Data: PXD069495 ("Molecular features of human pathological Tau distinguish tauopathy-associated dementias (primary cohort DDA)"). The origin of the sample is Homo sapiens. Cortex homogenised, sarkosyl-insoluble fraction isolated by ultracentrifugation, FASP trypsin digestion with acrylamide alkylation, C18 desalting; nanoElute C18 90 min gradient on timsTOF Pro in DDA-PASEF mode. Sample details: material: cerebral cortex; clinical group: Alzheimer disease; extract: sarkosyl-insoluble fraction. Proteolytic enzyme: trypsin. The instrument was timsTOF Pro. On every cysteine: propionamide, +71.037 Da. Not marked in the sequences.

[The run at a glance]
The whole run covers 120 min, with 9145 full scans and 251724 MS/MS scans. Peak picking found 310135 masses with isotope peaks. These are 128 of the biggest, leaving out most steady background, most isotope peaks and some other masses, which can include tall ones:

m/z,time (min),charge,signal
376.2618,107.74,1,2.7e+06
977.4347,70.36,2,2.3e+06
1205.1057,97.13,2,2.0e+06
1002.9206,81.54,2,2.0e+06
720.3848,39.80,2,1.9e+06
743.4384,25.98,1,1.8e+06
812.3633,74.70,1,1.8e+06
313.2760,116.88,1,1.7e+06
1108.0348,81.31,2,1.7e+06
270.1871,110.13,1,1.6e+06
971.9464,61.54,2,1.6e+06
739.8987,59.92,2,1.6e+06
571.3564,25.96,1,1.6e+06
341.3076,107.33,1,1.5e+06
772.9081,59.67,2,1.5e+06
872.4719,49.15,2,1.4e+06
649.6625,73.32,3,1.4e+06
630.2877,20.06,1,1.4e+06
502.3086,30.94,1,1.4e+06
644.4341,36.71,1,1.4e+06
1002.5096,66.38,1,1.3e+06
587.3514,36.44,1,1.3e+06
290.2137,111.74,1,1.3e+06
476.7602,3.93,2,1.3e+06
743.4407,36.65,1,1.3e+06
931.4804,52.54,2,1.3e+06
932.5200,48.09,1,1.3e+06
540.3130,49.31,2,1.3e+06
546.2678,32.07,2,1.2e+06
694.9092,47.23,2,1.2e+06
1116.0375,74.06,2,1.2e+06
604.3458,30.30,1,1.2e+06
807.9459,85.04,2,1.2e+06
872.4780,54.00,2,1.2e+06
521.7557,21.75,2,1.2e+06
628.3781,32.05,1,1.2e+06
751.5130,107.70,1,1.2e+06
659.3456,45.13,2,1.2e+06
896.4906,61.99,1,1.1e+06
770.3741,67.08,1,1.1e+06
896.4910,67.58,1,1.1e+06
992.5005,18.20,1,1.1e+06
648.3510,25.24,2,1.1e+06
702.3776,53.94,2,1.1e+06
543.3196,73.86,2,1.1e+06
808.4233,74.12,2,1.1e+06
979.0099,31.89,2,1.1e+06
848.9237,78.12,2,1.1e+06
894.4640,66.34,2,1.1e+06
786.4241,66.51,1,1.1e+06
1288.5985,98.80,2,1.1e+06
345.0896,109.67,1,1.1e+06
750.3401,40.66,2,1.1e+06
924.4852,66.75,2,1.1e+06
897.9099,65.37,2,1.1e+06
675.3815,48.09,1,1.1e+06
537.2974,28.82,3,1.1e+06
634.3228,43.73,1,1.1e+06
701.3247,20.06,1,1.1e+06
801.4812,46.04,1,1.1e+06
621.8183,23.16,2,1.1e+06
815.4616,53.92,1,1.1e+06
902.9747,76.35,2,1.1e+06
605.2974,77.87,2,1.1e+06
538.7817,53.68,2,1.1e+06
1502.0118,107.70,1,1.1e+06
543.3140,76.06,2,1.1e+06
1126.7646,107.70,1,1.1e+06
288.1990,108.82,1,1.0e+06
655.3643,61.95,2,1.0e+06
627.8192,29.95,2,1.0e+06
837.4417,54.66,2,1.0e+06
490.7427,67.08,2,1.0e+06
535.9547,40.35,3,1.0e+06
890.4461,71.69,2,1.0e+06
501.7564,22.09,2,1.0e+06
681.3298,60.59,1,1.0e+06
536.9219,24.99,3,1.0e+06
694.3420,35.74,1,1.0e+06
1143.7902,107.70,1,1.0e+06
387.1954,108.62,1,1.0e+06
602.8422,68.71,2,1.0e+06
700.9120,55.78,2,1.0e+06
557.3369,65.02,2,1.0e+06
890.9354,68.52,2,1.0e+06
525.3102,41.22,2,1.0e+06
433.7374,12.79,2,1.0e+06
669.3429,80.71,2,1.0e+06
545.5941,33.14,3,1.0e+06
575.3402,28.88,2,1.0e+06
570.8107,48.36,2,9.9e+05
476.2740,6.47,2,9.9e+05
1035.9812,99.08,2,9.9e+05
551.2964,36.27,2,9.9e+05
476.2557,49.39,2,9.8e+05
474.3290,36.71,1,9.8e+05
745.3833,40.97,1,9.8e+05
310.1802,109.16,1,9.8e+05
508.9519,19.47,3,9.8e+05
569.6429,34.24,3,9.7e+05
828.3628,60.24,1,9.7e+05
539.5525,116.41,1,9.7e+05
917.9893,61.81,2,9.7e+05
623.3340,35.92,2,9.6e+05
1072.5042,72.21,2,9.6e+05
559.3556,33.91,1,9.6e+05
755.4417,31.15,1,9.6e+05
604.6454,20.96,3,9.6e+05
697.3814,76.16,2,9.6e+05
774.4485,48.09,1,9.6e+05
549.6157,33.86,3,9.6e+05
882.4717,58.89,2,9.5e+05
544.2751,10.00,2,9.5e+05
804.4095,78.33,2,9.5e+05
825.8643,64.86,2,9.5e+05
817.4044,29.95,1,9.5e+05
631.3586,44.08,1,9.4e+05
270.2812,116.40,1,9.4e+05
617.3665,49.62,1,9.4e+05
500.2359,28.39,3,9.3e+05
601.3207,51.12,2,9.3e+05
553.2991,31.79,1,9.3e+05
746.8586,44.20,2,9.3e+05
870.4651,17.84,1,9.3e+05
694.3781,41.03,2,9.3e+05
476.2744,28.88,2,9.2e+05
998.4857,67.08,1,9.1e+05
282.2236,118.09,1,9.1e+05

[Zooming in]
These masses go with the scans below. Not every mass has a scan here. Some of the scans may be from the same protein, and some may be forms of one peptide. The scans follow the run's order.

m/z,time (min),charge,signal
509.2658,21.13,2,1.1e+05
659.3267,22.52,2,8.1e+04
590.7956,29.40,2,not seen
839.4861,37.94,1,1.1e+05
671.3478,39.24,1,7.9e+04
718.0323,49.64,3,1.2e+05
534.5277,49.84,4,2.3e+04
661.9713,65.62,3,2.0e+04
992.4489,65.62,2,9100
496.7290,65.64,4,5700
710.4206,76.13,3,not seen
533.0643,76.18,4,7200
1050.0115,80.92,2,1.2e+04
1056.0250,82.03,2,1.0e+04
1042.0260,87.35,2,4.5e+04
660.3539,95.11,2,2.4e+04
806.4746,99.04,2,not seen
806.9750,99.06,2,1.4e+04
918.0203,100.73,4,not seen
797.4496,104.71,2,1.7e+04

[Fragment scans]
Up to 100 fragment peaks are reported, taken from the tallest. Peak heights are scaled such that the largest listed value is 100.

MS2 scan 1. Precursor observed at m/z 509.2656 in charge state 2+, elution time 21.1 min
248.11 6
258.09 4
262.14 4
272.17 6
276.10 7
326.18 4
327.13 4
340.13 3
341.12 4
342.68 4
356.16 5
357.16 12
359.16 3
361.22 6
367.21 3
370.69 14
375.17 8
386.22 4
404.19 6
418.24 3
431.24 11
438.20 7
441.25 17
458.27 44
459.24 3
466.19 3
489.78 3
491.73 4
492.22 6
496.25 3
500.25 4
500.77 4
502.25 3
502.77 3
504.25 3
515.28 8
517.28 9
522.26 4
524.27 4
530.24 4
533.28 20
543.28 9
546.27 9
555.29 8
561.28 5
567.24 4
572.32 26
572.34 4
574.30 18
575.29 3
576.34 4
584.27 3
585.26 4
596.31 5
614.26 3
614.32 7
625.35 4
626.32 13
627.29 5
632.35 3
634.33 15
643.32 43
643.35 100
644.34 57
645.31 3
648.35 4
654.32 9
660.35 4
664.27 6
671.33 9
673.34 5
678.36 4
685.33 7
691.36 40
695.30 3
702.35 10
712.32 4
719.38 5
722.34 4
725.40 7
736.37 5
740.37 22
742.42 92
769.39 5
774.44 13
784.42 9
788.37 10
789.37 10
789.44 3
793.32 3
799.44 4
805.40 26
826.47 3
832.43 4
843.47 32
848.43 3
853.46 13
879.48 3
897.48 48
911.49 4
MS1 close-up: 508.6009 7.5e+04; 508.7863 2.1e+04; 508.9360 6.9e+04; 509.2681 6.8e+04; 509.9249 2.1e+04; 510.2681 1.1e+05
Proposed peptide: CTVANPVSR (firm)
Protein: Major vault protein (MVP, Q14764)
Marked peaks:
248.11  a2+
258.09  b2-H2O+
276.10  b2+
357.16  b3-H2O+
361.22  y3+
375.17  b3+
441.25  y4-NH3+
458.27  y4+
555.29  y5-NH3+
572.32  y5+
625.35  y6-H2O+
643.35  y6+
725.40  y7-NH3+
742.42  y7+
843.47  y8+

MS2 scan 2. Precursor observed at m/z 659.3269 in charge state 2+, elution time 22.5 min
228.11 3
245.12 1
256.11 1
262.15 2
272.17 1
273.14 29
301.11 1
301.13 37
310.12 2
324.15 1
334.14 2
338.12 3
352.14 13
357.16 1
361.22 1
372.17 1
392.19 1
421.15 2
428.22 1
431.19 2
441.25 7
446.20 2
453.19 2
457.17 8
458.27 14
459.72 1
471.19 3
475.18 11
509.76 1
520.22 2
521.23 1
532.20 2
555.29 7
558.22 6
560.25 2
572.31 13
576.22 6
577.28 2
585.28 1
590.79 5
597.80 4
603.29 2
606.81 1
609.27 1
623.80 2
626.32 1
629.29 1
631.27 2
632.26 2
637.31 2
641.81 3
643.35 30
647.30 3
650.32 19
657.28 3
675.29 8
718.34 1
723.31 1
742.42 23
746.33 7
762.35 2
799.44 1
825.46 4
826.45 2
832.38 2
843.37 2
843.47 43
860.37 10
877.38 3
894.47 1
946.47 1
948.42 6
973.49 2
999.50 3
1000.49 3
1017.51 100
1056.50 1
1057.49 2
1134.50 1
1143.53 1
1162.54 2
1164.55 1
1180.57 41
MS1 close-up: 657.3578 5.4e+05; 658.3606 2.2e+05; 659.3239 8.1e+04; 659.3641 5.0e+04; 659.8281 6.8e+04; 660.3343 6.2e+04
Against scan 1, the neutral mass is about 300.12 Da heavier. Recurring here: scan 1's y3+, y4+, y5+, y6+, y7+ and y8+. Shifted by that mass: scan 1's b2+ to 576.22 (b4+ here), b3+ to 675.29 (b5+ here).
Proposed peptide: HYCTVANPVSR (firm)
Protein: Major vault protein (MVP, Q14764)
Marked peaks:
245.12  y2-NH3+
262.15  y2+
273.14  a2+
301.13  b2+
310.12  YC-CO internal
338.12  YC internal
361.22  y3+
441.25  y4-NH3+
446.20  CTVA internal
457.17  b3-H2O+
458.27  y4+
475.18  b3+
555.29  y5-NH3+
558.22  b4-H2O+
572.31  y5+
576.22  b4+
590.79  y10++
626.32  y6-NH3+
643.35  y6+
647.30  a5+
650.32  precursor-H2O++
657.28  b5-H2O+
675.29  b5+
718.34  a6+
742.42  y7+
746.33  b6+
825.46  y8-H2O+
826.45  y8-NH3+
843.47  y8+
860.37  b7+
999.50  y9-H2O+
1000.49  y9-NH3+
1017.51  y9+
1056.50  b9+
1143.53  b10+
1180.57  y10+

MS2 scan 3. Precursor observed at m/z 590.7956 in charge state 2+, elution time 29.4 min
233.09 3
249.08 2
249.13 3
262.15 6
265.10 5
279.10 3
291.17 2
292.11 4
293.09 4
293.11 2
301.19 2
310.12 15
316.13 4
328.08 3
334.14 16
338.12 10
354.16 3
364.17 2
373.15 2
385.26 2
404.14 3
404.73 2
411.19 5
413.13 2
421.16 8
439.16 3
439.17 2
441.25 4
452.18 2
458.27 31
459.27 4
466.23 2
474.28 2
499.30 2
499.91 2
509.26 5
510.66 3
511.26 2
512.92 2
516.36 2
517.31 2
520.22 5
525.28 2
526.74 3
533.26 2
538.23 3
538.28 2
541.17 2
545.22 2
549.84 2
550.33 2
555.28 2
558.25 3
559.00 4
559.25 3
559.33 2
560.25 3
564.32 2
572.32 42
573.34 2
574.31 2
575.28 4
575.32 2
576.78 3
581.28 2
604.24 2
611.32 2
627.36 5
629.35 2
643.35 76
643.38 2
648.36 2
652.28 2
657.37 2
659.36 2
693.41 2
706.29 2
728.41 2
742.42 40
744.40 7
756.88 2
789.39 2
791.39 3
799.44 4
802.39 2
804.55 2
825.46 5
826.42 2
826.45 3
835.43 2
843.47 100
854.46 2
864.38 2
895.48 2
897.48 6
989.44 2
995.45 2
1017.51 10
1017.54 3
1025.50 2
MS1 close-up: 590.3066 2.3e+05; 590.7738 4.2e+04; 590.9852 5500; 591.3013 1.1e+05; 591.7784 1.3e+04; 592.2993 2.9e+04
Relative to scan 2, the neutral mass is about 137.06 Da lighter. Recurring here: that scan's y2+, y4+, y5+, y6+, y7+, y8+ and y9+. Shifted by that mass: that scan's b3+ to 338.12 (b2+ here), b4+ to 439.16 (b3+ here), b5+ to 538.23 (b4+ here).
Proposed peptide: YCTVANPVSR (firm)
Protein: Major vault protein (MVP, Q14764)
Marked peaks:
262.15  y2+
310.12  a2+
338.12  b2+
421.16  b3-H2O+
439.16  b3+
441.25  y4-NH3+
458.27  y4+
509.26  y9++
520.22  b4-H2O+
538.23  b4+
555.28  y5-NH3+
572.32  y5+
643.35  y6+
706.29  b6-NH3+
742.42  y7+
825.46  y8-H2O+
826.45  y8-NH3+
843.47  y8+
989.44  b9-NH3+
1017.51  y9+

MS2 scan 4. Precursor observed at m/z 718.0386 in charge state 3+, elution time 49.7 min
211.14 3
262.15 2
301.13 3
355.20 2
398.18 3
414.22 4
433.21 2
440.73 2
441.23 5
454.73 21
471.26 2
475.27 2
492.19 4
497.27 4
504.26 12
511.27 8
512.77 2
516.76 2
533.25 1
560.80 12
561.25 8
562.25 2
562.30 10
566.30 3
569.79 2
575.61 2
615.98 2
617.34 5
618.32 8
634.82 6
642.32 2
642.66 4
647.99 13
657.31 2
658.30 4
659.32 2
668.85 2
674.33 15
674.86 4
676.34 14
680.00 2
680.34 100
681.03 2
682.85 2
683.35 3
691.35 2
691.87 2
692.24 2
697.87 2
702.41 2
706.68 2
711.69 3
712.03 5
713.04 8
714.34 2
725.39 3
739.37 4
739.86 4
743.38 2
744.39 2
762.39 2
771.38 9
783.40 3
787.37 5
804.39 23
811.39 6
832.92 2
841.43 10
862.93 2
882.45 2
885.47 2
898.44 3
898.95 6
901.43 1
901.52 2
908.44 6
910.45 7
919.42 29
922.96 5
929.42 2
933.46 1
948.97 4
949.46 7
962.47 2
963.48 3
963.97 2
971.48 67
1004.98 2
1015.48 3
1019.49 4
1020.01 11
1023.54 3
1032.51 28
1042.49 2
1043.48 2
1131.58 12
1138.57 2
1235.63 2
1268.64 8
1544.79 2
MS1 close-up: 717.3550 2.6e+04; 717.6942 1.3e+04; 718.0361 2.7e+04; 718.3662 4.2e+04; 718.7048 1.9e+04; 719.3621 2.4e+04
Proposed peptide: IPPYHYIHVLDQNSNVSR (firm)
Protein: Major vault protein (MVP, Q14764)
Marked peaks:
211.14  b2+
262.15  y2+
398.18  PYH internal
414.22  HYI internal
471.26  b4+
475.27  y4+
511.27  b8++
516.76  y9++
560.80  b9++
561.25  PYHY internal
562.30  y5+
566.30  y10++
617.34  b10++
634.82  y11++
647.99  y16+++
658.30  PPYHY internal
659.32  y6-NH3+
674.33  PYHYI internal
674.86  b11++
676.34  y6+
680.34  y17+++
682.85  y12-NH3++
683.35  y12-NH3++ isotope
691.35  y12++
712.03  precursor-H2O+++
771.38  b6+
787.37  y7-NH3+
804.39  y7+
811.39  PYHYIH internal
832.92  y14-NH3++
841.43  y14++
919.42  y8+
922.96  y15++
962.47  y16-H2O++
971.48  y16++
1015.48  y9-NH3+
1020.01  y17++
1032.51  y9+
1131.58  y10+
1268.64  y11+
1544.79  y13+

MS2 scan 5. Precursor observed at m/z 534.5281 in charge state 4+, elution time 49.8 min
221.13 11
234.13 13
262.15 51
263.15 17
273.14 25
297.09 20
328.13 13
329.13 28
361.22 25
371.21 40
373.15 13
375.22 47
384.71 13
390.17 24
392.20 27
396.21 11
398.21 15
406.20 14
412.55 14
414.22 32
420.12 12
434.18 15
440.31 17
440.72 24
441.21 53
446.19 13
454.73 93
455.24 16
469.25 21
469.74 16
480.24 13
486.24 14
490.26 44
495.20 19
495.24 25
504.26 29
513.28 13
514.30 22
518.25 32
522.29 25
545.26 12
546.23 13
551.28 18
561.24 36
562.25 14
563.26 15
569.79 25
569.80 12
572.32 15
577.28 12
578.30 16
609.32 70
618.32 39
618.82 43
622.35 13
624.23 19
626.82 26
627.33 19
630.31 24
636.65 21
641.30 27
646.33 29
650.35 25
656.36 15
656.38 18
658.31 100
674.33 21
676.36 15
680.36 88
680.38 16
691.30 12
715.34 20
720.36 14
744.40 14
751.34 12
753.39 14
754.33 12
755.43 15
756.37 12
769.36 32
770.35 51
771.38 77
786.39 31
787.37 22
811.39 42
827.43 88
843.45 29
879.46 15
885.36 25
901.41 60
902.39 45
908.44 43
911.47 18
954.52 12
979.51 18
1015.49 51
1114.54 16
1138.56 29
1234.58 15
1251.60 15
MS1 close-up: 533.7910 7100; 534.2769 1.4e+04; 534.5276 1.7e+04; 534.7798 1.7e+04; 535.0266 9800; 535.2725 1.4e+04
Relative to scan 4, the neutral mass is about 17.01 Da lighter. Recurring here: that scan's b6+ and y2+. Moved by the same mass: scan 4's y7+ to 787.37, y9+ to 1015.49.
Proposed peptide: IPPYHYIHVLDQNSN(-nh3)VSR (tentative); else IPPYHYIHVLDQN(-nh3)SNVSR (speculative)
The fragments leave the site open.
Protein: Major vault protein (MVP, Q14764), if the peptide is right
Marked peaks for the leading candidate:
262.15  y2+
273.14  y5++
361.22  y3+
441.21  y4-NH3+
495.24  PPYH internal
513.28  YIHV internal
545.26  y5+
561.24  PYHY internal
577.28  YHYI internal
641.30  y6-H2O+
674.33  y12-NH3++
769.36  y7-H2O+
770.35  y7-NH3+
771.38  b6+
787.37  y7+
811.39  PYHYIH internal
885.36  y8-NH3+
902.39  y8+
1015.49  y9+
1114.54  y10+
1234.58  y11-NH3+
1251.60  y11+

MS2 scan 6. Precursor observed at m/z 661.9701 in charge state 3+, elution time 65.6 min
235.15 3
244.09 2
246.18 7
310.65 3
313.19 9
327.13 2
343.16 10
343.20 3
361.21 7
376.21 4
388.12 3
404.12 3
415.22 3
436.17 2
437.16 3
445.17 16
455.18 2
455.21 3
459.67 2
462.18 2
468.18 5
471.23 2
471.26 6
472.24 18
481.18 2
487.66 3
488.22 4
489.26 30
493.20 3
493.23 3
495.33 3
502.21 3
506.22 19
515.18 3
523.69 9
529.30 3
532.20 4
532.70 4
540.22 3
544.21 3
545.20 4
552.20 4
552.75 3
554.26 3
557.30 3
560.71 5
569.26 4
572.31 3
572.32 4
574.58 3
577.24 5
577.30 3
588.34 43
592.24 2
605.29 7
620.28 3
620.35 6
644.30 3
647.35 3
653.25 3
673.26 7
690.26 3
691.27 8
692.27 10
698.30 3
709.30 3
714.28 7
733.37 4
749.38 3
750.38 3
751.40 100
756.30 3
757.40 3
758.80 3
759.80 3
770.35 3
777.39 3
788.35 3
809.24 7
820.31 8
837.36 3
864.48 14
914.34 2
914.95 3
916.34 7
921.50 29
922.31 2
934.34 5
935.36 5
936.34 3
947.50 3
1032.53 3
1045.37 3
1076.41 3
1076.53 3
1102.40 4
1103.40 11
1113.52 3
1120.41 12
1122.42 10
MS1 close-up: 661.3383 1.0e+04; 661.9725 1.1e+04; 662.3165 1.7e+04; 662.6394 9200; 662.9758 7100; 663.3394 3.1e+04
Proposed peptide: QAIPLDENEGIYVQDVK plus an iron(III) ion in place of three protons (+52.911 Da), site not determined (good)
Protein: Major vault protein (MVP, Q14764)
Marked peaks:
244.09  EN internal
246.18  y2+
313.19  b3+
343.20  y3-H2O+
361.21  y3+
376.21  y6++
471.26  y4-H2O+
472.24  y4-NH3+
489.26  y4+
506.22  YVQD internal
588.34  y5+
673.26  b6-H2O+
691.27  b6+
751.40  y6+
820.31  b7+
864.48  y7+
916.34  b8-H2O+
921.50  y8+
934.34  b8+
1032.53  y9-H2O+
1045.37  b9-H2O+
1102.40  b10-H2O+
1103.40  b10-NH3+
1120.41  b10+

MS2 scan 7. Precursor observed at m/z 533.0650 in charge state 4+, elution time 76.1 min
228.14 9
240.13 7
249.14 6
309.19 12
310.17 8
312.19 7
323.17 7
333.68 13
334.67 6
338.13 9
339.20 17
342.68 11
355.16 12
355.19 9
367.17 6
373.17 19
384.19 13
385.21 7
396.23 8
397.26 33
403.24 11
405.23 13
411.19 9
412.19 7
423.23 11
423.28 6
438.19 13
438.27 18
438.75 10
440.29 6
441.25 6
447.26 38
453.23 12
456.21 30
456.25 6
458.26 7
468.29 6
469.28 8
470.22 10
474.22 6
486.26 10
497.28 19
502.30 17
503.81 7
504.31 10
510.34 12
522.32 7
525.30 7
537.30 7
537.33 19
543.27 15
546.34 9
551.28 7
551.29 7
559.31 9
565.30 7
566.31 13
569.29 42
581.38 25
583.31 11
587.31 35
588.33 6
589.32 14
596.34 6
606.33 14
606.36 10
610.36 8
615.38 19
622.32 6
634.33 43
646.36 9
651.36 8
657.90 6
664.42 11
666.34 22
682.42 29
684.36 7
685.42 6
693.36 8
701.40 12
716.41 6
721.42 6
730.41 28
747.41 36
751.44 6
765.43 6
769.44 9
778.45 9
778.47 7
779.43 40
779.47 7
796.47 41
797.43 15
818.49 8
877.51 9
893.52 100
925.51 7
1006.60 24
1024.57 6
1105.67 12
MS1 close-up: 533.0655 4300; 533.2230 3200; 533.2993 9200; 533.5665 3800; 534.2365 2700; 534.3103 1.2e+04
Proposed peptide: EKDITPLQVVLPNTALHLK (firm)
Protein: Major vault protein (MVP, Q14764)
Marked peaks:
228.14  QV internal
240.13  b2-H2O+
312.19  ITP internal
333.68  b6-H2O++
339.20  PLQ internal
342.68  b6++
355.16  b3-H2O+
373.17  b3+
384.19  PNTA internal
397.26  y3+
423.23  TALH internal
438.27  PLQV internal
438.75  y8-NH3++
440.29  LQVV internal
447.26  y8++
458.26  a4+
486.26  b4+
497.28  PNTAL internal
503.81  y9++
510.34  y4+
559.31  a5+
569.29  b5-H2O+
581.38  y5+
587.31  b5+
610.36  b11-NH3++
634.33  PNTALH internal
657.90  y12-H2O++
664.42  y6-H2O+
666.34  b6-H2O+
682.42  y6+
684.36  b6+
769.44  a7+
778.45  y7-H2O+
779.43  b7-H2O+
796.47  y7+
797.43  b7+
893.52  y8+
925.51  b8+
1006.60  y9+
1024.57  b9+
1105.67  y10+

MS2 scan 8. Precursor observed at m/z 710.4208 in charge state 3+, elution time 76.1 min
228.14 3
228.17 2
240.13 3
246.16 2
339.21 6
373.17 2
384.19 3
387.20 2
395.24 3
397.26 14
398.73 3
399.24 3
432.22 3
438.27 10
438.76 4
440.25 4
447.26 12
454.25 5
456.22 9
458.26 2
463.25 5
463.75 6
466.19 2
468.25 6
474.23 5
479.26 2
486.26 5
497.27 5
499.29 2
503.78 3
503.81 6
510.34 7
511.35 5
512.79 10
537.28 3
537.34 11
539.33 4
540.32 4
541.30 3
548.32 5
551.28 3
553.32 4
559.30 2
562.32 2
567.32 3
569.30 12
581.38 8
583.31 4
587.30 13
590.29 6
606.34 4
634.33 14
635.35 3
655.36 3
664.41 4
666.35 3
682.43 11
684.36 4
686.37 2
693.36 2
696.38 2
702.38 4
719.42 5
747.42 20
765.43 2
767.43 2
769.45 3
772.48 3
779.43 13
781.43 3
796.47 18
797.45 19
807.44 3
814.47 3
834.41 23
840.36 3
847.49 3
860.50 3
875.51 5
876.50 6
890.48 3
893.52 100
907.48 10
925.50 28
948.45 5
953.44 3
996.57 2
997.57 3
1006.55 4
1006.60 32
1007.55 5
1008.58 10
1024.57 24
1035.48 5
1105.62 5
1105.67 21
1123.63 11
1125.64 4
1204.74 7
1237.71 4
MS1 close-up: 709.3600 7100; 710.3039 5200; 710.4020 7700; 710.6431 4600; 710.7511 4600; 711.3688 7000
The same neutral mass as scan 7, in a different charge state and at about the same time. Recurring here: that scan's y5+, y6+, y7+, y8+, y8++, y9+, y9++ and y10+.
Proposed peptide: EKDITPLQVVLPNTALHLK (firm)
Protein: Major vault protein (MVP, Q14764)
Marked peaks:
240.13  b2-H2O+
339.21  PLQ internal
373.17  b3+
397.26  y3+
398.73  y7++
438.76  y8-NH3++
440.25  TPLQ internal
447.26  y8++
454.25  b8-H2O++
458.26  a4+
463.25  b8++
463.75  b8++ isotope
468.25  b4-H2O+
486.26  b4+
497.27  PNTAL internal
503.78  b9-H2O++
503.81  y9++
510.34  y4+
512.79  b9++
537.34  PLQVV internal
553.32  b10-H2O++
562.32  b10++
569.30  b5-H2O+
581.38  y5+
587.30  b5+
634.33  PNTALH internal
664.41  y6-H2O+
666.35  b6-H2O+
682.43  y6+
684.36  b6+
769.45  a7+
779.43  b7-H2O+
796.47  y7+
797.45  b7+
875.51  y8-H2O+
876.50  y8-NH3+
893.52  y8+
907.48  b8-H2O+
925.50  b8+
1006.55  b9-H2O+
1006.60  y9+
1007.55  b9-NH3+
1024.57  b9+
1105.62  b10-H2O+
1105.67  y10+
1123.63  b10+
1204.74  y11+

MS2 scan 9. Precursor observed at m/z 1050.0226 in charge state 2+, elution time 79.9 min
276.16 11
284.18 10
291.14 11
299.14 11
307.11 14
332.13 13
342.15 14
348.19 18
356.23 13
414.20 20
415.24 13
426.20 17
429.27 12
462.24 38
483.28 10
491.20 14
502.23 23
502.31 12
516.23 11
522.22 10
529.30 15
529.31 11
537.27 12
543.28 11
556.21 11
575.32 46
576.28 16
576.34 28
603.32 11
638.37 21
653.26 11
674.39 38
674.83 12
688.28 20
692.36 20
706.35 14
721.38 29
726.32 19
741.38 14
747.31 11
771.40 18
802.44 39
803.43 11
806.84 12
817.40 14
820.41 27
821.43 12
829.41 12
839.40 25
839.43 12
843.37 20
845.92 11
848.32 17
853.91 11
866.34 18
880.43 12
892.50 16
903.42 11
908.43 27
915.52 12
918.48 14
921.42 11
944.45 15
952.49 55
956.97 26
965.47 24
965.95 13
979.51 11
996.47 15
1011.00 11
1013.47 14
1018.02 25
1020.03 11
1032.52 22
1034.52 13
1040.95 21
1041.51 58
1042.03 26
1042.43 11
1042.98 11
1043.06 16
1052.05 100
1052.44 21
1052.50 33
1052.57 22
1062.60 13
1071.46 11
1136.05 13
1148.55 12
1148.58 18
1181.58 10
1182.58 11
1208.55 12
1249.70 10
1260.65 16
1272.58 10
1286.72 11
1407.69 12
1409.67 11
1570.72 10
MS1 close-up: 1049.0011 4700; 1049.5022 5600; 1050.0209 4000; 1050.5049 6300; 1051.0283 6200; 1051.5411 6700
Proposed peptide: AVIGSTYM(ox)LTQDEVLWEK (firm)
Protein: Major vault protein (MVP, Q14764)
Marked peaks:
276.16  y2+
462.24  y3+
529.30  b6+
575.32  y4+
674.39  y5+
692.36  b7+
803.43  y6+
839.40  b8+
908.43  y15++
952.49  b9+
1018.02  precursor-CH4SO++
1041.51  precursor-NH3++
1181.58  b11+
1182.58  b11+ isotope
1260.65  y10+
1407.69  y11+
1570.72  y12+

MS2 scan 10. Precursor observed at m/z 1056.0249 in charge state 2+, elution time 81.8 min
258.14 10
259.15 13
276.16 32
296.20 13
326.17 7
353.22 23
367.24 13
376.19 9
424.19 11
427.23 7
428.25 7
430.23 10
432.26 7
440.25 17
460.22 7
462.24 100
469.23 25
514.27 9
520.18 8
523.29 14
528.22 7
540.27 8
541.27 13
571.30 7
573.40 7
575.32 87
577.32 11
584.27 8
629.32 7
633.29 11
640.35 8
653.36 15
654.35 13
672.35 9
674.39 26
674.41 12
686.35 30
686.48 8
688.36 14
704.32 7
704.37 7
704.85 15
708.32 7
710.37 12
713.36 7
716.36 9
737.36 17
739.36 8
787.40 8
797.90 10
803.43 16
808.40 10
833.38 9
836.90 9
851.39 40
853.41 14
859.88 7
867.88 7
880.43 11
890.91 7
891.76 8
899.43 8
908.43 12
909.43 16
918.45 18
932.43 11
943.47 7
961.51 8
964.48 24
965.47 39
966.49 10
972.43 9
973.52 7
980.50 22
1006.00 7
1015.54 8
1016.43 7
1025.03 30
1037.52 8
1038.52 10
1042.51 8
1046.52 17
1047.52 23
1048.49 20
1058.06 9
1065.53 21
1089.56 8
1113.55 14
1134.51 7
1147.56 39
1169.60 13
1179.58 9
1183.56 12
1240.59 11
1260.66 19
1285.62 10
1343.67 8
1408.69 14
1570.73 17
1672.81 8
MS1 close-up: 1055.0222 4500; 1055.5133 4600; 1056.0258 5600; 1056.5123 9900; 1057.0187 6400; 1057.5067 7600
Relative to scan 9, this peptide measures about 12.00 Da heavier. Recurring here: that scan's y2+, y3+, y4+, y5+, y6+ and y10+. Moved by the same mass: that scan's b8+ to 851.39, b9+ to 964.48.
Proposed peptide: (fo)-AVIGSTYMLTQDEVLWEK (tentative); else AVIGST(fo)YMLTQDEVLWEK (speculative); else AVIGS(fo)TYMLTQDEVLWEK (speculative)
The fragments leave the site open.
Protein: Major vault protein (MVP, Q14764)
Marked peaks for the leading candidate:
258.14  y2-H2O+
276.16  y2+
462.24  y3+
575.32  y4+
674.39  y5+
803.43  y6+
833.38  b8-H2O+
851.39  b8+
918.45  y7+
964.48  b9+
1046.52  y8+
1047.52  precursor-NH3++
1065.53  b10+
1147.56  y9+
1260.66  y10+

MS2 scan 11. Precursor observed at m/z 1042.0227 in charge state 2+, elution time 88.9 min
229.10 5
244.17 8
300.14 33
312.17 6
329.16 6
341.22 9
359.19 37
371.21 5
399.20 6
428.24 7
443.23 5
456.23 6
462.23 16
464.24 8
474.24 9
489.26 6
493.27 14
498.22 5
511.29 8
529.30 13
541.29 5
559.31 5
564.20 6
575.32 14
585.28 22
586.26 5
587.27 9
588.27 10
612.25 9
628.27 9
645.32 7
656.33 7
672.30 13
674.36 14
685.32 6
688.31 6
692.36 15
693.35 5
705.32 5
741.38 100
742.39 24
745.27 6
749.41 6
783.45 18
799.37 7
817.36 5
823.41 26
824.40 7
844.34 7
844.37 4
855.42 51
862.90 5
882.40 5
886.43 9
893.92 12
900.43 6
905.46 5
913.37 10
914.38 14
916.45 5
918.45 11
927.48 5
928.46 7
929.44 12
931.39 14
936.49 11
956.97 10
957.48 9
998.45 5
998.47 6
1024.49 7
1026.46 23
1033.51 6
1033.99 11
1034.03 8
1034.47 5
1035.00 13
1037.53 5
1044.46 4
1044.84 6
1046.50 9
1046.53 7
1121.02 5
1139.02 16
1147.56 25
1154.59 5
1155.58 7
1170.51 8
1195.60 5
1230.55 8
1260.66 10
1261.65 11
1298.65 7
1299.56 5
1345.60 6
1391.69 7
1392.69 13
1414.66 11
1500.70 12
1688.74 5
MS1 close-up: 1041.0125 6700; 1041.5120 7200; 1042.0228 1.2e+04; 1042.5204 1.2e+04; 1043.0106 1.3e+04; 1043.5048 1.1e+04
Against scan 9, the neutral mass is about 16.00 Da lighter. Shared peaks include that scan's b6+, b7+, y3+, y4+ and y10+. Moved by the same mass, divided by the ion's charge: that scan's b8+ to 823.41, b9+ to 936.49, y11+ to 1391.69, y15++ to 900.43.
Proposed peptide: AVIGSTYMLTQDEVLWEK (firm)
Protein: Major vault protein (MVP, Q14764)
Marked peaks:
341.22  b4+
359.19  IGST internal
462.23  y3+
474.24  MLTQ internal
511.29  b6-H2O+
529.30  b6+
575.32  y4+
674.36  b7-H2O+
692.36  b7+
823.41  b8+
900.43  y15++
918.45  y7+
936.49  b9+
956.97  y16++
1033.51  precursor-NH3++
1037.53  b10+
1046.50  y8+
1147.56  y9+
1260.66  y10+
1261.65  y10+ isotope
1391.69  y11+

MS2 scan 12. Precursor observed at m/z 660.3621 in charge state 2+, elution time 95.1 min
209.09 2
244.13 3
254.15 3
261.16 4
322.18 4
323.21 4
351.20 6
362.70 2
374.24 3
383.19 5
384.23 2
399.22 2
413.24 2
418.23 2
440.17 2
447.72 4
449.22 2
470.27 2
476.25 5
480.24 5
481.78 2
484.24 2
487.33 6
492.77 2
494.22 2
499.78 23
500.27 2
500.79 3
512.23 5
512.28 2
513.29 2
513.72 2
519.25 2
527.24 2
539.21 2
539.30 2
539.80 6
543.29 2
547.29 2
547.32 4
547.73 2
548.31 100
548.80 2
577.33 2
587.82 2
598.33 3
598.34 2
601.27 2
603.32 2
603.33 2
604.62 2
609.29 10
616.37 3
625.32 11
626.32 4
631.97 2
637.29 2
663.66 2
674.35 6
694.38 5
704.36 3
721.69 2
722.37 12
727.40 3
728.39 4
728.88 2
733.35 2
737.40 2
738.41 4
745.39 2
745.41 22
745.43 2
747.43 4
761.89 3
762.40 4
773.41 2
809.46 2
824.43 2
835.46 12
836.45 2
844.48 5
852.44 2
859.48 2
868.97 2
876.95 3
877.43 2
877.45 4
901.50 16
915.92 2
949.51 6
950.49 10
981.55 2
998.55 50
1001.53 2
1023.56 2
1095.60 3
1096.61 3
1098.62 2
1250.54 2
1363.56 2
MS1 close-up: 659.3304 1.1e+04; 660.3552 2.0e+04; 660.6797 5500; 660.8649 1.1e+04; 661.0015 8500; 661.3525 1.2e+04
Proposed peptide: (pyro)-ELPPGVEELLNK (fair)
Protein: Major vault protein (MVP, Q14764), if the peptide is right
Marked peaks:
244.13  y2-NH3+
254.15  PGV internal
261.16  y2+
322.18  b3+
351.20  PPGV internal
374.24  y3+
383.19  PGVE internal
476.25  b5+
480.24  PPGVE internal
487.33  y4+
499.78  y9++
539.30  y10-H2O++
539.80  y10-NH3++
548.31  y10++
609.29  PPGVEE internal
616.37  y5+
625.32  PGVEEL internal
704.36  b7+
727.40  y6-H2O+
728.39  y6-NH3+
745.41  y6+
844.48  y7+
901.50  y8+
998.55  y9+
1095.60  y10+

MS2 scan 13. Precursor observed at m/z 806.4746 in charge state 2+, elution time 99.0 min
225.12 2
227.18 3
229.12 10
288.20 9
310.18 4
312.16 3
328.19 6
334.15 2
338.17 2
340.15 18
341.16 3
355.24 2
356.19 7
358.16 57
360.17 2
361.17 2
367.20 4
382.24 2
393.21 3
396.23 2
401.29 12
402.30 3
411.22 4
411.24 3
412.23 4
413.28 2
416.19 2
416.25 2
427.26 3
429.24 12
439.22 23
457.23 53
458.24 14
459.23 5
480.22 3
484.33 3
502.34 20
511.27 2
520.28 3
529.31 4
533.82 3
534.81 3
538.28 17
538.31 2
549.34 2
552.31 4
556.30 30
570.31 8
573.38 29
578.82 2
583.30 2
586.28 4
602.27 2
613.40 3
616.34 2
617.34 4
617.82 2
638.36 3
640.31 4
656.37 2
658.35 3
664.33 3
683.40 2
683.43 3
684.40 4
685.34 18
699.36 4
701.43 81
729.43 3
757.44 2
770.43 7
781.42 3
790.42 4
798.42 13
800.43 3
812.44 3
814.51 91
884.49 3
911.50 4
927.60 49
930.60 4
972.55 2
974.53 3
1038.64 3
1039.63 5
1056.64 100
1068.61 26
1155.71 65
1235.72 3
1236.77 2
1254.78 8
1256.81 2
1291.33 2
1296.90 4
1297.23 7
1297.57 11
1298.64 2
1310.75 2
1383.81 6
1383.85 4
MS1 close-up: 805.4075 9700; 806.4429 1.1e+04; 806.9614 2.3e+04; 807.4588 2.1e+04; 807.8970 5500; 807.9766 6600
Proposed peptide: EVEVVEIIQATIIR (firm)
Protein: Major vault protein (MVP, Q14764)
Marked peaks:
227.18  II internal
229.12  b2+
288.20  y2+
340.15  b3-H2O+
355.24  IIQ internal
358.16  b3+
401.29  y3+
429.24  a4+
439.22  b4-H2O+
457.23  b4+
484.33  y4-H2O+
502.34  y4+
538.28  b5-H2O+
556.30  b5+
573.38  y5+
683.43  y6-H2O+
684.40  y6-NH3+
685.34  b6+
701.43  y6+
770.43  a7+
798.42  b7+
814.51  y7+
911.50  b8+
927.60  y8+
1039.63  y9-NH3+
1056.64  y9+
1155.71  y10+
1236.77  y11-H2O+
1254.78  y11+
1383.81  y12+

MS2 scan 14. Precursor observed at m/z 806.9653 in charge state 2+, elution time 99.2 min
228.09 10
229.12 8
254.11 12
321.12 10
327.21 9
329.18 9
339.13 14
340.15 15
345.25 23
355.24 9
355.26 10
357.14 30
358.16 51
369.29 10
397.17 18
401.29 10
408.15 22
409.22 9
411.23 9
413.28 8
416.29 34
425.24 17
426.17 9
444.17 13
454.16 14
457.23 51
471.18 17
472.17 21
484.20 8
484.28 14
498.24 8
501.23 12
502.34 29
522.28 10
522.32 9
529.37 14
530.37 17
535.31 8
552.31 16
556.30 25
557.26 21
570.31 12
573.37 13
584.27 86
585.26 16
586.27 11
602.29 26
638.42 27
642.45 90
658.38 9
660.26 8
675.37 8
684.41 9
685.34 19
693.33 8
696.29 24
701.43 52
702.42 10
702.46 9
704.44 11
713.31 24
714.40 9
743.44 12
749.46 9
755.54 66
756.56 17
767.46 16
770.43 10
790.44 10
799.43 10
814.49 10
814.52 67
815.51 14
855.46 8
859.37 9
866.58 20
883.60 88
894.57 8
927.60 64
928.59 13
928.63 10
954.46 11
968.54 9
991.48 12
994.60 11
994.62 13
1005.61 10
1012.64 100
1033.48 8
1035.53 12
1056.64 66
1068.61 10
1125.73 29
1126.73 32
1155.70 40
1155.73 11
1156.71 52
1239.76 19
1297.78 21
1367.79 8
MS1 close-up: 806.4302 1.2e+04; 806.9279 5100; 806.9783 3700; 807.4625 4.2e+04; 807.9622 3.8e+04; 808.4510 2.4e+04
Proposed peptide: EVEVVEIIQATIIR via the M+1 peak (good)
Protein: Major vault protein (MVP, Q14764)
Marked peaks:
229.12  b2+
340.15  b3-H2O+
355.24  IIQ internal
358.16  b3+
401.29  y3+
457.23  b4+
484.28  EIIQ internal
502.34  y4+
556.30  b5+
573.37  y5+
684.41  y6-NH3+
685.34  b6+
701.43  y6+
814.52  y7+
927.60  y8+
1056.64  y9+
1155.70  y10+
1156.71  y10+ isotope

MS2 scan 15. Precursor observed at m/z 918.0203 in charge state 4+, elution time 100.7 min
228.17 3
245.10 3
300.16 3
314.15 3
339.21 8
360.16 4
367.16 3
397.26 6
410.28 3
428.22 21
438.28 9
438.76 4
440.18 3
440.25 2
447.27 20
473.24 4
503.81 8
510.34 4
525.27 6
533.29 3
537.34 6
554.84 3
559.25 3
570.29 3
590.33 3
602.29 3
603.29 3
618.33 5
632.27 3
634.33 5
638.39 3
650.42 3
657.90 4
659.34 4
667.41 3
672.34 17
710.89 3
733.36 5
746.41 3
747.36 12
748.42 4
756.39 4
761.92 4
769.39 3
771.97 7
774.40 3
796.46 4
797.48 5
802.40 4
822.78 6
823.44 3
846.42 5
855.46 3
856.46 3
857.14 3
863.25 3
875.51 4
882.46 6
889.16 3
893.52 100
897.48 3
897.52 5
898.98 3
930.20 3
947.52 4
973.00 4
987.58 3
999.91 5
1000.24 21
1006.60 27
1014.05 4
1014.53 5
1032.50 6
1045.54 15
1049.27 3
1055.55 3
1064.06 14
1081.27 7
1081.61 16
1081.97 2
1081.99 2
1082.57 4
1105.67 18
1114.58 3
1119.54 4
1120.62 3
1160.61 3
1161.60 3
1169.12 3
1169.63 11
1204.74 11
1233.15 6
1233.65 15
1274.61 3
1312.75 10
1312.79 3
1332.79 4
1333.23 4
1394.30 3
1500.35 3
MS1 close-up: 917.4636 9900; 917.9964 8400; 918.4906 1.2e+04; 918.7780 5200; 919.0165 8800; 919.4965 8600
Relative to scan 8, this peptide measures about 1539.81 Da heavier. Shared peaks include that scan's y4+, y7+, y8+, y8++, y9+, y9++, y10+ and y11+. Moved by the same mass, divided by the ion's charge: scan 8's b8++ to 1233.15 (b22++ here).
Proposed peptide: LAQDPFPLYPGEVLEKDITPLQVVLPNTALHLK (firm)
Protein: Major vault protein (MVP, Q14764)
Marked peaks:
339.21  PLQ internal
360.16  DPF internal
397.26  y3+
428.22  b4+
438.76  y8-NH3++
440.25  TPLQ internal
447.27  y8++
503.81  y9++
510.34  y4+
525.27  b5+
537.34  PLQVV internal
618.33  PFPLY internal
634.33  PNTALH internal
657.90  y12-H2O++
667.41  y18+++
672.34  b6+
769.39  b7+
771.97  y14++
796.46  y7+
875.51  y24+++
882.46  b8+
893.52  y8+
999.91  y27+++
1006.60  y9+
1045.54  b9+
1055.55  b19-NH3++
1064.06  b19++
1081.27  y29+++
1081.61  y29+++ isotope
1105.67  y10+
1160.61  b21-NH3++
1169.12  b21++
1204.74  y11+
1233.15  b22++
1233.65  b22++ isotope
1312.75  y24++
1332.79  y12+
1394.30  y25++

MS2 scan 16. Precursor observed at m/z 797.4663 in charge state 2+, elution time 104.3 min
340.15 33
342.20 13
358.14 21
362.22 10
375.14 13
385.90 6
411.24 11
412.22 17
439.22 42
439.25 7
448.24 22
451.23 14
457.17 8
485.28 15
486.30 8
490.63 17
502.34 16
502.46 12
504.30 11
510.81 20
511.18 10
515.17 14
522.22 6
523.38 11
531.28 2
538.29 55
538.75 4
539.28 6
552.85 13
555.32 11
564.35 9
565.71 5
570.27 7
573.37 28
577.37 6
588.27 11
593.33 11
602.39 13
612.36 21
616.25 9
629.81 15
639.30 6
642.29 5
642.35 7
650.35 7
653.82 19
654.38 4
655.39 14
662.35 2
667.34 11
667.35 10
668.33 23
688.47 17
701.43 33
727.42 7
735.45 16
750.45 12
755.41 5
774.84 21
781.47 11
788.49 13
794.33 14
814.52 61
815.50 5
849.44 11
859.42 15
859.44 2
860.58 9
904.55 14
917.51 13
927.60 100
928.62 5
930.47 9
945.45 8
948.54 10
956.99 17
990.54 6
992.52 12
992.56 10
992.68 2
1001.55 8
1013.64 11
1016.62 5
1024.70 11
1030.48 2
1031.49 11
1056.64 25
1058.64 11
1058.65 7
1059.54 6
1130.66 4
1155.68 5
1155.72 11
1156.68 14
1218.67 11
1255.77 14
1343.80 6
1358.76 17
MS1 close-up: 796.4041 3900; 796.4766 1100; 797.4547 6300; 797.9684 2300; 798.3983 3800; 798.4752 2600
Against scan 13, the neutral mass is about 18.02 Da lighter. The peaks in common include that scan's y4+, y5+, y6+, y7+, y8+, y9+ and y10+. Moved by the same mass: scan 13's b3+ to 340.15, b4+ to 439.22, b5+ to 538.29, b6+ to 667.34.
Proposed peptide: (pyro)-EVEVVEIIQATIIR (fair)
Protein: Major vault protein (MVP, Q14764), if the peptide is right
Marked peaks:
340.15  b3+
439.22  b4+
502.34  y4+
538.29  b5+
573.37  y5+
667.34  b6+
701.43  y6+
814.52  y7+
927.60  y8+
1056.64  y9+
1155.72  y10+

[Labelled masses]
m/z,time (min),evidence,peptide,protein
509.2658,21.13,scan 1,CTVANPVSR,MVP
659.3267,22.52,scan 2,HYCTVANPVSR,MVP
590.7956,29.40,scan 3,YCTVANPVSR,MVP
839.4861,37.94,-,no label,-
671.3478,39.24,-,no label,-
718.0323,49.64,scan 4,IPPYHYIHVLDQNSNVSR,MVP
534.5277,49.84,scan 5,IPPYHYIHVLDQNSN(-nh3)VSR (uncertain),"MVP, if the peptide is right"
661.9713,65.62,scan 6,"QAIPLDENEGIYVQDVK plus an iron(III) ion in place of three protons (+52.911 Da), site not determined",MVP
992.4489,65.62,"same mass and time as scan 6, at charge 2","QAIPLDENEGIYVQDVK plus an iron(III) ion in place of three protons (+52.911 Da), site not determined",MVP
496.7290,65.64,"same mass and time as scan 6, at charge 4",QAIPLDENEGIYVQDVK with an iron(III) ion in place of three protons (+52.911 Da) (unlocalised),MVP
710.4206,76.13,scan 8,EKDITPLQVVLPNTALHLK,MVP
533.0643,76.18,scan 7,EKDITPLQVVLPNTALHLK,MVP
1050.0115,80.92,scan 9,AVIGSTYM(ox)LTQDEVLWEK,MVP
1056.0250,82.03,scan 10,(fo)-AVIGSTYMLTQDEVLWEK (site uncertain),MVP
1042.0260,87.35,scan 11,AVIGSTYMLTQDEVLWEK,MVP
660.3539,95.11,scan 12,(pyro)-ELPPGVEELLNK (uncertain),"MVP, if the peptide is right"
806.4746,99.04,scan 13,EVEVVEIIQATIIR,MVP
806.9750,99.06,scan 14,EVEVVEIIQATIIR via the M+1 peak,MVP
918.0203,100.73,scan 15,LAQDPFPLYPGEVLEKDITPLQVVLPNTALHLK,MVP
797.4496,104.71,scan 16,(pyro)-EVEVVEIIQATIIR (uncertain),"MVP, if the peptide is right"

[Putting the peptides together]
- Scans 1, 2, 3, 4, 6, 7, 8, 9, 10, 11, 13, 14 and 15: 9 peptides of Major vault protein (MVP, Q14764). These scans cover residues 10-27, 57-67, 92-124, 156-169, 378-394 and 400-417 of its 893 residues. Scans 5, 12 and 16 may belong here too.